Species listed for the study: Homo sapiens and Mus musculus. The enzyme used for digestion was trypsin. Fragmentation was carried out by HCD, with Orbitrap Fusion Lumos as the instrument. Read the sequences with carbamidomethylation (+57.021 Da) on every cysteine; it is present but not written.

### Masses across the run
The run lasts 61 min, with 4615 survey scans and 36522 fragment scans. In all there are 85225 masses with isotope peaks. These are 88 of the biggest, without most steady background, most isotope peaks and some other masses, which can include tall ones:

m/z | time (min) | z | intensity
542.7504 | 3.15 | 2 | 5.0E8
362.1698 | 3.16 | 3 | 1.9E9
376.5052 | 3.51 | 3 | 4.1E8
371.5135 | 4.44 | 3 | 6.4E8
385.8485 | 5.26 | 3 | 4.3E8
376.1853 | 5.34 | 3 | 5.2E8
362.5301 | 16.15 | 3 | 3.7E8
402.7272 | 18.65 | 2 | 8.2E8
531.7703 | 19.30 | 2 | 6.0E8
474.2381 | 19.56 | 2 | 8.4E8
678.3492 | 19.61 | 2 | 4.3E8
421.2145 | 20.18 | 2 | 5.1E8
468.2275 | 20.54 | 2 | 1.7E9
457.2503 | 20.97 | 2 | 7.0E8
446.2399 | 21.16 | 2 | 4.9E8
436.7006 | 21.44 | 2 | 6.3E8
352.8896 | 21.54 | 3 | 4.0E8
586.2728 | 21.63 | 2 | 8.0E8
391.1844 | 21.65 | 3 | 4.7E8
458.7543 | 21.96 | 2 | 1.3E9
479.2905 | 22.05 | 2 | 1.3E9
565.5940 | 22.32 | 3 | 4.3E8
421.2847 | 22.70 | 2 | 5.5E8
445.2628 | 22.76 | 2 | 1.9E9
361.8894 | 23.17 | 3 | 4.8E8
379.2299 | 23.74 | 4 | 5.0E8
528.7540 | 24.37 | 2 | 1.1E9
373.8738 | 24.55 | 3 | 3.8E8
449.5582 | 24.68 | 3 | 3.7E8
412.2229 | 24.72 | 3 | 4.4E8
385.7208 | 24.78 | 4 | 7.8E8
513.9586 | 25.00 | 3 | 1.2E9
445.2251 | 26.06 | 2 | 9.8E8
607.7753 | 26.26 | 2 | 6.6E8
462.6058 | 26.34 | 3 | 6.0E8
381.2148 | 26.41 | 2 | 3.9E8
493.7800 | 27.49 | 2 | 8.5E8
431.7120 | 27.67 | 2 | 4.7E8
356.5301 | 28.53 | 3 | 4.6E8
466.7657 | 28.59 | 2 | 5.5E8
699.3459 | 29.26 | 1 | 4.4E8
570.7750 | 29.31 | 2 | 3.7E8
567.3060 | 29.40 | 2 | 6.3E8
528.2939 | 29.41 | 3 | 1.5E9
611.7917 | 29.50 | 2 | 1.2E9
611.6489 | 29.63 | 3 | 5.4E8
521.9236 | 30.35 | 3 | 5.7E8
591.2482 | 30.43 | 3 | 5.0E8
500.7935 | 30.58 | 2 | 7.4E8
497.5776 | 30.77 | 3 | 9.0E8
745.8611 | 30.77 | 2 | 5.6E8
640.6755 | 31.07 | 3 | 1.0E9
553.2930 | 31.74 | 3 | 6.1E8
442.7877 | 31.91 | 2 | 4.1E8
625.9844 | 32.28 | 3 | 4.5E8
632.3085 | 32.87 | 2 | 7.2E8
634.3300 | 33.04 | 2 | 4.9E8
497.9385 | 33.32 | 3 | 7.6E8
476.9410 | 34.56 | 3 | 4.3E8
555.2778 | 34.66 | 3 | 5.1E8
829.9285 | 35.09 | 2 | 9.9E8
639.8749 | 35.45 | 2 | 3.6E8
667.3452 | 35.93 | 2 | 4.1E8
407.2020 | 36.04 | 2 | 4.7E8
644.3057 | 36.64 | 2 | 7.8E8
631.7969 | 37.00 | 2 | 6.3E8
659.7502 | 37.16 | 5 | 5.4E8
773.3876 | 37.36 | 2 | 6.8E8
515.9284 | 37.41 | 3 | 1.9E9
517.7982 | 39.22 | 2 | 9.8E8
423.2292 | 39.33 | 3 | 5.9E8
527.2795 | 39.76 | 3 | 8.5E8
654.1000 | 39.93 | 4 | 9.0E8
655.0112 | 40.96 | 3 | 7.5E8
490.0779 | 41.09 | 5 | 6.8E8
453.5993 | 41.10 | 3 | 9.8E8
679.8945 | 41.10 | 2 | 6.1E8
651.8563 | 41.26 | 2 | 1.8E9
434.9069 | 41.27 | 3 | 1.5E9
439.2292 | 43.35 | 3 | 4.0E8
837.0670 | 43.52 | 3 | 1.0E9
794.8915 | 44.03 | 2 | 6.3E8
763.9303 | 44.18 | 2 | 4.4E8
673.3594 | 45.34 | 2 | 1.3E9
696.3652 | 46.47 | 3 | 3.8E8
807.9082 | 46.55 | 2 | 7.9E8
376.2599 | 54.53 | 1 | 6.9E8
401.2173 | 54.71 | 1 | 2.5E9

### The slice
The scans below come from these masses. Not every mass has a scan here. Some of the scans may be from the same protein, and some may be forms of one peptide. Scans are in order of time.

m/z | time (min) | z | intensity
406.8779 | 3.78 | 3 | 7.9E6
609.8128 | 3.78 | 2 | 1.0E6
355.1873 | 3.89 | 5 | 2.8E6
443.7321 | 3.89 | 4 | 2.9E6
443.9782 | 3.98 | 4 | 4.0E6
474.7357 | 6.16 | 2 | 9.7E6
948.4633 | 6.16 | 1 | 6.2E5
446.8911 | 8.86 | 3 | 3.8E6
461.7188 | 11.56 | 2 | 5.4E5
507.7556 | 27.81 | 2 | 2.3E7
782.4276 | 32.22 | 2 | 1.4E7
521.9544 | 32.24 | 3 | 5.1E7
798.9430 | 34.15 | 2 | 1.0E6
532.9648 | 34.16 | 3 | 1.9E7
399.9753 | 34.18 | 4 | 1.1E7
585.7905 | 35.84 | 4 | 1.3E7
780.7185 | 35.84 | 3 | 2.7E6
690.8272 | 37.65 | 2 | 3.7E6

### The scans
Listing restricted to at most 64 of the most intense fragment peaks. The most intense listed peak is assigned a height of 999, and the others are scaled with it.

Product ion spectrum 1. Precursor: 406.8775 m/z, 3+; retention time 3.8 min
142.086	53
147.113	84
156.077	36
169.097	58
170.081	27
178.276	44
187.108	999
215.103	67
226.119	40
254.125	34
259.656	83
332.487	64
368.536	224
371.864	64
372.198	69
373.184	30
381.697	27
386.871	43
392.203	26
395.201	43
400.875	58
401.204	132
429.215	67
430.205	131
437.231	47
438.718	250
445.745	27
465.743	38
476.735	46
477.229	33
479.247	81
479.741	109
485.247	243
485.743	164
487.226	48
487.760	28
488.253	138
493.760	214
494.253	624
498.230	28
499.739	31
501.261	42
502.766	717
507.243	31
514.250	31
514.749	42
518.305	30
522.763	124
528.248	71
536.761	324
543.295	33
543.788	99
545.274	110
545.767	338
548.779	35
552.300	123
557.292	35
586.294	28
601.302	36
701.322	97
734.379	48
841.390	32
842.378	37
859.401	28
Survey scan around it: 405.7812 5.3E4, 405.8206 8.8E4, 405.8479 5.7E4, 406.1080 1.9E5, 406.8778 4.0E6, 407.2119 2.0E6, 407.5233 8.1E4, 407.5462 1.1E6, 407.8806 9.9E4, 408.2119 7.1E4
Putative peptide: DVNRTDRTNK
Confidence: 99%
Other possibilities: nothing close
Source protein: TBC1 domain family member 15 (TBC1D15, Q8TC07)
Ions assigned: y1 at 147.113, a2 at 187.108, b2 at 215.103, y4++ at 259.656, y9+++ at 368.536, internal-NRT at 372.198, internal-RTD at 373.184, parent-H2O+++ at 400.875, parent-NH3+++ at 401.204, b7++ at 429.215, y7-NH3++ at 437.231, y7++ at 445.745, b8++ at 479.741, b4 at 485.247, internal-NRTD at 487.226, y8-H2O++ at 493.760, y8-NH3++ at 494.253, y8++ at 502.766, y4 at 518.305, b9-NH3++ at 528.248, b9++ at 536.761, y9-H2O++ at 543.295, y9-NH3++ at 543.788, y9++ at 552.300, b5 at 586.294, b6 at 701.322, y6 at 734.379

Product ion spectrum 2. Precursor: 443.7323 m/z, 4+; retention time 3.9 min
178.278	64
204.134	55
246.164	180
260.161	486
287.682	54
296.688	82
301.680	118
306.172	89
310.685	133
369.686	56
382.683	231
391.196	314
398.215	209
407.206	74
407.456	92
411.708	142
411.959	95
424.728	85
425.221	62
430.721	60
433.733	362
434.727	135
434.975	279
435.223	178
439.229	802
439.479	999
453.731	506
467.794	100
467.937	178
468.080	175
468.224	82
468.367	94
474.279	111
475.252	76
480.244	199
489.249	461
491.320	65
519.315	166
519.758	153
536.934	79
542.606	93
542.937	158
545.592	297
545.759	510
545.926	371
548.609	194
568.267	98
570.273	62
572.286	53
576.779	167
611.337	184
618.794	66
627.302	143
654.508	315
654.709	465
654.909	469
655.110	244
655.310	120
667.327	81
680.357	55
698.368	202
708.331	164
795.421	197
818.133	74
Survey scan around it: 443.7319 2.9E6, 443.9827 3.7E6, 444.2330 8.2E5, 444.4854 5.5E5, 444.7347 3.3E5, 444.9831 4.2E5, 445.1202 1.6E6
Putative peptide: RKPHTNGDAPSHRNGK
Confidence: 99%
Other possibilities: nothing close
Source protein: TBC1 domain family member 15 (TBC1D15, Q8TC07)
Ions assigned: y2 at 204.134, b4++ at 260.161, b5-H2O++ at 301.680, y5++ at 306.172, b5++ at 310.685, y7++ at 398.215, y8-H2O++ at 424.728, y8-NH3++ at 425.221, y8++ at 433.733, parent-H2O++++ at 439.229, parent-NH3++++ at 439.479, b8++ at 453.731, y4 at 474.279, b9-H2O++ at 480.244, b9++ at 489.249, a4 at 491.320, b4 at 519.315, y10++ at 519.758, b15+++ at 542.606, b15+++ iso1 at 542.937, y11-NH3++ at 568.267, b11-H2O++ at 572.286, y11++ at 576.779, y5 at 611.337, y12-NH3++ at 618.794, y12++ at 627.302, y6-H2O at 680.357, y6 at 698.368, y7 at 795.421

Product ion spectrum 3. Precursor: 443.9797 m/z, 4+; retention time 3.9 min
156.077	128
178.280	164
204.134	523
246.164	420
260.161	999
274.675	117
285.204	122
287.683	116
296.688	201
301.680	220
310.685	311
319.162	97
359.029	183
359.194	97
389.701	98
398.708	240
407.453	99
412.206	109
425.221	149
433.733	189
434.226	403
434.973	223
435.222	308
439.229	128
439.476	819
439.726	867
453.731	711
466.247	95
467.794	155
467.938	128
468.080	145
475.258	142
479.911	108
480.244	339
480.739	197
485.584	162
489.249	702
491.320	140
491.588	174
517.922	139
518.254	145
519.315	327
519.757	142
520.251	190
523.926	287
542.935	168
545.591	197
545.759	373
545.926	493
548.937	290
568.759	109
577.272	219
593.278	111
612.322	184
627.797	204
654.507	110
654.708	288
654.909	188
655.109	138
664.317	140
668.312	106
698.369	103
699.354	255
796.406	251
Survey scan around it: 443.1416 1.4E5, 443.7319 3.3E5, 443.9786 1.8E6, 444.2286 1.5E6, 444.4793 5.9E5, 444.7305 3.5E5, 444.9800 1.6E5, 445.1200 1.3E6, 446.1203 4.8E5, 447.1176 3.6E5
Compared with scan 2, this peptide measures about 0.99 Da heavier. The peaks in common include that scan's b4, b4++, b5++, b8++, b9++ and y2. Moved by the same mass, divided by the ion's charge: scan 2's b15+++ to 542.935, y4 to 475.258, y5 to 612.322, y6 to 699.354, y7 to 796.406.
Putative peptide: RKPHTNGDAPSHRN[Deamidated]GK
Confidence: 98%
Other possibilities: nothing close
Source protein: TBC1 domain family member 15 (TBC1D15, Q8TC07)
Ions assigned: y2 at 204.134, b4++ at 260.161, b2 at 285.204, b5-H2O++ at 301.680, b5++ at 310.685, y3 at 319.162, b6-NH3++ at 359.194, y7-H2O++ at 389.701, y7++ at 398.708, y8-H2O++ at 425.221, y8++ at 434.226, parent-H2O++++ at 439.476, parent-NH3++++ at 439.726, b8++ at 453.731, y4 at 475.258, b9-H2O++ at 480.244, b9-NH3++ at 480.739, b13+++ at 485.584, b9++ at 489.249, a4 at 491.320, b4 at 519.315, y10++ at 520.251, b14+++ at 523.926, b15+++ at 542.935, y11-NH3++ at 568.759, y11++ at 577.272, internal-PSHRN[Deamidated] at 593.278, y5 at 612.322, y12++ at 627.797, y6 at 699.354, y7 at 796.406

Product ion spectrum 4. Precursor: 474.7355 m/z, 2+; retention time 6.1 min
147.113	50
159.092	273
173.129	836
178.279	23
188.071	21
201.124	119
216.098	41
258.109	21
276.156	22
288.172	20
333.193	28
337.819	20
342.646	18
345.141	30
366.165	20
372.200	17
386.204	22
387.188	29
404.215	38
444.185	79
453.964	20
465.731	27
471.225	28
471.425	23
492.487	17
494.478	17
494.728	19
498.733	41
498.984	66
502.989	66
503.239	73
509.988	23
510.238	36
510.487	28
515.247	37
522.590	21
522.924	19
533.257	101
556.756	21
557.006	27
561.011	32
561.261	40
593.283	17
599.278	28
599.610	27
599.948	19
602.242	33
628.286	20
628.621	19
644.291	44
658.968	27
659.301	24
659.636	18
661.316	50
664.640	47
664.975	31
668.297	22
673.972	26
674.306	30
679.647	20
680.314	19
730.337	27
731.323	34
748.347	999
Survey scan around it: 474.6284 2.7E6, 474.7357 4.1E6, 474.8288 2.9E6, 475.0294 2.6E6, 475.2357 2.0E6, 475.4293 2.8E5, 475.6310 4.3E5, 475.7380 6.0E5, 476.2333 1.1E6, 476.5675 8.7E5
Putative peptide: SISQEQEK
Confidence: 99%
Other possibilities: nothing close
Source protein: TBC1 domain family member 15 (TBC1D15, Q8TC07)
Ions assigned: y1 at 147.113, a2 at 173.129, b2 at 201.124, internal-SQ at 216.098, internal-QE at 258.109, y2 at 276.156, internal-SQE at 345.141, y6-NH3++ at 366.165, y3-H2O at 386.204, y3-NH3 at 387.188, y3 at 404.215, parent-H2O++ at 465.731, y4-H2O at 515.247, y4 at 533.257, y5-NH3 at 644.291, y5 at 661.316, y6-H2O at 730.337, y6-NH3 at 731.323, y6 at 748.347

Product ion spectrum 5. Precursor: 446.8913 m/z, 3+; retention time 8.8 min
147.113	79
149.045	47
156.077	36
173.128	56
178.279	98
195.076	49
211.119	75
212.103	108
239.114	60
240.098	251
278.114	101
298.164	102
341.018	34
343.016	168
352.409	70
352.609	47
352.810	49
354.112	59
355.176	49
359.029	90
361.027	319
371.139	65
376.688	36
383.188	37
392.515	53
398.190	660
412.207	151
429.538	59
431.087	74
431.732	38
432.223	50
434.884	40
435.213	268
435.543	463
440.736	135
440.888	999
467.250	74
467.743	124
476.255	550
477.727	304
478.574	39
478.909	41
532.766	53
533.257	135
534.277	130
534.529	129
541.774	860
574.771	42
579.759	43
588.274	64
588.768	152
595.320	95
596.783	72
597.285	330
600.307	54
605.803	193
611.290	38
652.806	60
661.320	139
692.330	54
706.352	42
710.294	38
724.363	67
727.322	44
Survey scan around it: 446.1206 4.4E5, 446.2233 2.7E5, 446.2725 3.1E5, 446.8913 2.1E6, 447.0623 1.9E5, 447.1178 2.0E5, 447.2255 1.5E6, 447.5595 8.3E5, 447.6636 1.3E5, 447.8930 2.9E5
Putative peptide: QQMAREYREK
Confidence: 99%
Other possibilities: nothing close
Source protein: 14-3-3 protein zeta/delta (YWHAZ, P63104)
Ions assigned: y1 at 147.113, b2-H2O at 239.114, b2-NH3 at 240.098, y4++ at 298.164, b3-NH3 at 371.139, y6-H2O++ at 431.732, y6-NH3++ at 432.223, y6++ at 440.736, parent-H2O+++ at 440.888, y7-H2O++ at 467.250, y7-NH3++ at 467.743, y7++ at 476.255, y8-H2O++ at 532.766, y8-NH3++ at 533.257, y8++ at 541.774, y4 at 595.320, b9++ at 596.783, y9++ at 605.803, y5-H2O at 706.352, y5 at 724.363, b6-NH3 at 727.322

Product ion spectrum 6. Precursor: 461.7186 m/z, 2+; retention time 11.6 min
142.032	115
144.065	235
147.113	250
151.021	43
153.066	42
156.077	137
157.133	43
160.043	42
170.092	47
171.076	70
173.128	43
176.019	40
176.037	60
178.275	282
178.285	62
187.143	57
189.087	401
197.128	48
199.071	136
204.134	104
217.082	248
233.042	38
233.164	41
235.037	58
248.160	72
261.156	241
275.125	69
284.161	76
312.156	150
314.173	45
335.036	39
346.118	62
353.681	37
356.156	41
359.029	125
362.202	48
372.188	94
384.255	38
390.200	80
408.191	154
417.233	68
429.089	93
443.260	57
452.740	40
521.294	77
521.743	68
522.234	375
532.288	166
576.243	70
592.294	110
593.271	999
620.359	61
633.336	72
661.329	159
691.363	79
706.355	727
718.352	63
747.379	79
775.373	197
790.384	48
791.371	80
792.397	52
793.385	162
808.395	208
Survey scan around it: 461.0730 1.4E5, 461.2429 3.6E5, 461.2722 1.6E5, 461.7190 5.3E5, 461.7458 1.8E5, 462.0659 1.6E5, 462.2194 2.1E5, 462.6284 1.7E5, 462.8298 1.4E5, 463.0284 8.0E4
Putative peptide: DTLANCTK
Confidence: 99%
Other possibilities: nothing close
Source protein: Rho guanine nucleotide exchange factor 2 (ARHGEF2, Q92974)
Ions assigned: y1 at 147.113, a2 at 189.087, b2-H2O at 199.071, b2 at 217.082, y2 at 248.160, b3-H2O at 312.156, internal-ANC at 346.118, y6++ at 353.681, y3 at 408.191, y4 at 522.234, y5-NH3 at 576.243, y5 at 593.271, y6 at 706.355
Looks chimeric with: IFRDEGGK [z=2] - y2 at 204.134, y3 at 261.156, y4 at 390.200, b4 at 532.288, b5 at 661.329, b6 at 718.352, b7 at 775.373, y7 at 808.395

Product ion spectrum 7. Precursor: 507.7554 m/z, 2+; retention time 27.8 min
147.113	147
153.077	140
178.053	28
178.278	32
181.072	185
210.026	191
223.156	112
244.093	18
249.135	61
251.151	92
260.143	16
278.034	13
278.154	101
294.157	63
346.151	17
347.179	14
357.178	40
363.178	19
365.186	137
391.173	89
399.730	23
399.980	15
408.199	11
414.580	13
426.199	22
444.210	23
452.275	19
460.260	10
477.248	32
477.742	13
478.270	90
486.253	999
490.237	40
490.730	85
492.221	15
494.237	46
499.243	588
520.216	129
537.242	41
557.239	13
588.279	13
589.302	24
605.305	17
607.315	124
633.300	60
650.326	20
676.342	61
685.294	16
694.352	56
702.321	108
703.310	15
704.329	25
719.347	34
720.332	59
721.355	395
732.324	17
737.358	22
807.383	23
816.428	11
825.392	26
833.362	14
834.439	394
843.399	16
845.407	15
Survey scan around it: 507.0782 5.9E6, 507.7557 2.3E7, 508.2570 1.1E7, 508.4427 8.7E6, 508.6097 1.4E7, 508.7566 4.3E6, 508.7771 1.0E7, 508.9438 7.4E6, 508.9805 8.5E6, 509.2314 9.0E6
Putative peptide: [Carbamyl]-HINELSMK
Confidence: 90%
Other possibilities: nothing close
Source protein: TBC1 domain family member 15 (TBC1D15, Q8TC07)
Ions assigned: y1 at 147.113, a1 at 153.077, b1 at 181.072, internal-NE at 244.093, y2-H2O at 260.143, y2 at 278.154, b2 at 294.157, y3-H2O at 347.179, internal-INE at 357.178, y3 at 365.186, b3-NH3 at 391.173, b3 at 408.199, internal-NELS at 444.210, y4-H2O at 460.260, y4 at 478.270, parent-NH3++ at 499.243, b4-NH3 at 520.216, b4 at 537.242, y5-H2O at 589.302, y5 at 607.315, b5-NH3 at 633.300, b5 at 650.326, y6-NH3 at 704.329, b6-H2O at 719.347, b6-NH3 at 720.332, y6 at 721.355, b6 at 737.358, y7-H2O at 816.428, y7 at 834.439

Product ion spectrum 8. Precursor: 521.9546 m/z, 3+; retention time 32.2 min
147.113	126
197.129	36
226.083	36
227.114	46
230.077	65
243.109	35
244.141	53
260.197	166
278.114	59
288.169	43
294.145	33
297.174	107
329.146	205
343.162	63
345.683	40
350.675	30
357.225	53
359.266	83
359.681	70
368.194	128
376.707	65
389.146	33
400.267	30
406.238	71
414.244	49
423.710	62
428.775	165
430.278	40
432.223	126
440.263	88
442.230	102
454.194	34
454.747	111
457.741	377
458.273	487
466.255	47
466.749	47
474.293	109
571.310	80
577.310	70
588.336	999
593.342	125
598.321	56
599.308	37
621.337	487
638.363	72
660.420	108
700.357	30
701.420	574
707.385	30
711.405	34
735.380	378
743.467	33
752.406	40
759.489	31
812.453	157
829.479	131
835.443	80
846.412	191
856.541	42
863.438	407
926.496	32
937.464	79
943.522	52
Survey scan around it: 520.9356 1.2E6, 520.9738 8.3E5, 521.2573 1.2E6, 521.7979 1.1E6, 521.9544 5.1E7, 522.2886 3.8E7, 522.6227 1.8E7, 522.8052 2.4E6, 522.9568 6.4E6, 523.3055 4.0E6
Putative peptide: SRLTYNQINDVIK
Confidence: 99%
Other possibilities: nothing close
Source protein: SKA complex subunit 1 (SKA1, Q96BD8)
Ions assigned: y1 at 147.113, b2-NH3 at 227.114, internal-ND at 230.077, internal-NQ at 243.109, b2 at 244.141, y2 at 260.197, internal-YN at 278.114, internal-NDV at 329.146, internal-IND at 343.162, b3 at 357.225, y3 at 359.266, b6-NH3++ at 359.681, b6++ at 368.194, y7-H2O++ at 406.238, b7-NH3++ at 423.710, a4 at 430.278, b7++ at 432.223, b4-H2O at 440.263, internal-INDV at 442.230, b4 at 458.273, y4 at 474.293, y5-NH3 at 571.310, y5 at 588.336, a5 at 593.342, b5 at 621.337, y6 at 701.420, a6 at 707.385, b6 at 735.380, y7-NH3 at 812.453, y7 at 829.479, a7 at 835.443, b7-NH3 at 846.412, b7 at 863.438, y8-NH3 at 926.496, y8 at 943.522

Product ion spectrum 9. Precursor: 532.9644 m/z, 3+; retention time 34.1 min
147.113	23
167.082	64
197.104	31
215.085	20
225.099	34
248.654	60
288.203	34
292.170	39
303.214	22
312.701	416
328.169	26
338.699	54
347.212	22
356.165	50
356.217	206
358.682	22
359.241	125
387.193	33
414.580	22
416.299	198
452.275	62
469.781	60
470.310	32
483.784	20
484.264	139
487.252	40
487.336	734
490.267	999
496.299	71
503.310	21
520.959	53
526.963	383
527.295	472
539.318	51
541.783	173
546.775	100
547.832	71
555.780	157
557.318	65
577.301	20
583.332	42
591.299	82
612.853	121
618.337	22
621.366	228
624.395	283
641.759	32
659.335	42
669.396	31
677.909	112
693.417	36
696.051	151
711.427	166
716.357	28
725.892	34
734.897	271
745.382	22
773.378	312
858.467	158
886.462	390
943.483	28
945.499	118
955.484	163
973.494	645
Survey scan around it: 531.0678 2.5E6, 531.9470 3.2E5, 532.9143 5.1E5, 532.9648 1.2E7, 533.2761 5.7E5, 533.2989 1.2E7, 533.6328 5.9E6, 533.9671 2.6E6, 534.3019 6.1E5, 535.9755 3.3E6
Putative peptide: [Gln->pyro-Glu]-QMIFRGGLSHALRK
Confidence: 99%
Other possibilities: nothing close
Source protein: TBC1 domain family member 15 (TBC1D15, Q8TC07)
Ions assigned: y1 at 147.113, internal-SH-CO at 197.104, a2 at 215.085, internal-SH at 225.099, y2 at 303.214, y5++ at 312.701, a3 at 328.169, y6-H2O++ at 347.212, b3 at 356.165, y6++ at 356.217, b6++ at 358.682, b7++ at 387.193, y11+++ at 414.580, y3 at 416.299, y12+++ at 452.275, y9++ at 469.781, y4-NH3 at 470.310, b9++ at 487.252, y4 at 487.336, parent-H2O+++ at 526.963, parent-NH3+++ at 527.295, y10-NH3++ at 539.318, b10-H2O++ at 546.775, y10++ at 547.832, b10++ at 555.780, b11++ at 591.299, y11-NH3++ at 612.853, y11++ at 621.366, y5 at 624.395, b5 at 659.335, y12-NH3++ at 669.396, y12++ at 677.909, y6-H2O at 693.417, y6 at 711.427, b6 at 716.357, b13++ at 725.892, a7 at 745.382, b7 at 773.378, a8 at 858.467, b8 at 886.462, a9 at 945.499, b9-H2O at 955.484, b9 at 973.494

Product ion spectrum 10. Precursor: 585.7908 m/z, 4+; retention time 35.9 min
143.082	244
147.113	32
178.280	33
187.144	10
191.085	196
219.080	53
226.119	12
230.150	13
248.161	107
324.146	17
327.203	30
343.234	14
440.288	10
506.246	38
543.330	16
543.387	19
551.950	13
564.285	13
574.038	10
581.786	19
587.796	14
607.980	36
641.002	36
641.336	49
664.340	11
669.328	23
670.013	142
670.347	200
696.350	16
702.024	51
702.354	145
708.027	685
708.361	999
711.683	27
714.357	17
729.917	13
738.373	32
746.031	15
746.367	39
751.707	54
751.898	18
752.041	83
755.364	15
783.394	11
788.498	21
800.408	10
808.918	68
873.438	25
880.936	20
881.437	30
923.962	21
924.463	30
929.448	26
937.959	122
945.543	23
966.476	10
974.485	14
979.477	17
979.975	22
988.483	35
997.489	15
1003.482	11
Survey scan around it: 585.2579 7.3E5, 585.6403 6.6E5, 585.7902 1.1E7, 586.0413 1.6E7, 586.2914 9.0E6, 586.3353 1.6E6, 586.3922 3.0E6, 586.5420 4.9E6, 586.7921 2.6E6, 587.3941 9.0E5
Putative peptide: SMNSVTRNLYHRFIDEETK
Confidence: 99%
Other possibilities: nothing close
Source protein: SKA complex subunit 1 (SKA1, Q96BD8)
Ions assigned: y1 at 147.113, a2 at 191.085, b2 at 219.080, y2-H2O at 230.150, y2 at 248.161, y4 at 506.246, y9++ at 587.796, y14+++ at 607.980, y15+++ at 641.002, y15+++ iso1 at 641.336, y10++ at 669.328, y16+++ at 670.013, y16+++ iso1 at 670.347, y17+++ at 708.027, y17+++ iso1 at 708.361, y18+++ at 751.707, y18+++ iso1 at 752.041

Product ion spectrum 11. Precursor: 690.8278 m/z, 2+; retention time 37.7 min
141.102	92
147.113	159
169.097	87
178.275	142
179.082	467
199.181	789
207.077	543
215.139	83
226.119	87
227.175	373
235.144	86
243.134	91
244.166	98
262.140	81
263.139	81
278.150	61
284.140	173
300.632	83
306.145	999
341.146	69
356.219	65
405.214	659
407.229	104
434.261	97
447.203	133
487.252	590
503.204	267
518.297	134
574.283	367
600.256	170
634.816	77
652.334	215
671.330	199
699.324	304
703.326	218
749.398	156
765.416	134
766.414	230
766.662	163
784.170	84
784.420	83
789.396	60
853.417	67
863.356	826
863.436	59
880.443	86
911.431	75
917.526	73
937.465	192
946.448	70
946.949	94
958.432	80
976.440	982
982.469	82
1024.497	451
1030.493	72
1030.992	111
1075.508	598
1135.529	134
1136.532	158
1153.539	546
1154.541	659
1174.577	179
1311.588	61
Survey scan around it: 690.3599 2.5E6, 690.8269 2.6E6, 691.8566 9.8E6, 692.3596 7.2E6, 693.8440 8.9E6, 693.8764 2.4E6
Putative peptide: [Carbamyl]-YVVLCESPQDK
Confidence: 90%
Other possibilities: nothing close
Source protein: TBC1 domain family member 15 (TBC1D15, Q8TC07)
Ions assigned: y1 at 147.113, a1 at 179.082, b1 at 207.077, internal-PQ at 226.119, y2 at 262.140, a2 at 278.150, b2 at 306.145, internal-PQD at 341.146, b3 at 405.214, y4 at 487.252, b4 at 518.297, y5 at 574.283, y6 at 703.326, y7 at 863.356, y8-H2O at 958.432, y8 at 976.440, y9 at 1075.508, y10 at 1174.577

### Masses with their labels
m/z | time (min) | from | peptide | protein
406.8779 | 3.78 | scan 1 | DVNRTDRTNK | TBC1D15
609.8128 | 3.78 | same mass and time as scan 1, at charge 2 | DVNRTDRTNK | TBC1D15
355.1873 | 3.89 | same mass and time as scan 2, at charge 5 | RKPHTNGDAPSHRNGK | TBC1D15
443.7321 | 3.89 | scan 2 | RKPHTNGDAPSHRNGK | TBC1D15
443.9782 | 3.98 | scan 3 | RKPHTNGDAPSHRN[Deamidated]GK | TBC1D15
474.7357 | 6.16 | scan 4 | SISQEQEK | TBC1D15
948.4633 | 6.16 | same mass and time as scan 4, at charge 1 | SISQEQEK | TBC1D15
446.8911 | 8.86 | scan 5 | QQMAREYREK | YWHAZ
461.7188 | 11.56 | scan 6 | DTLANCTK | ARHGEF2
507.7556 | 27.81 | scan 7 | [Carbamyl]-HINELSMK | TBC1D15
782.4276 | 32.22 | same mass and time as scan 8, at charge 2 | SRLTYNQINDVIK | SKA1
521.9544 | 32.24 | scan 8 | SRLTYNQINDVIK | SKA1
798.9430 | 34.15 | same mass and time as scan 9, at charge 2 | [Gln->pyro-Glu]-QMIFRGGLSHALRK | TBC1D15
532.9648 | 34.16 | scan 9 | [Gln->pyro-Glu]-QMIFRGGLSHALRK | TBC1D15
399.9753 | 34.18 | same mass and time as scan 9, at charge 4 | [Gln->pyro-Glu]-QMIFRGGLSHALRK | TBC1D15
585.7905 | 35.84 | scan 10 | SMNSVTRNLYHRFIDEETK | SKA1
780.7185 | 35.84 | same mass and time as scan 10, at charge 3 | SMNSVTRNLYHRFIDEETK | SKA1
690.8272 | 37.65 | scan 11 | [Carbamyl]-YVVLCESPQDK | TBC1D15

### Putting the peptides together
- Scans 1, 2, 3, 4, 7, 9 and 11: 6 peptides of TBC1 domain family member 15 (TBC1D15, Q8TC07). These scans cover residues 108-123, 180-190, 340-353, 392-399, 414-423 and 590-597 of its 691 residues.
- Scans 8 and 10: 2 peptides of SKA complex subunit 1 (SKA1, Q96BD8). These scans cover residues 154-166 and 185-203 of its 255 residues.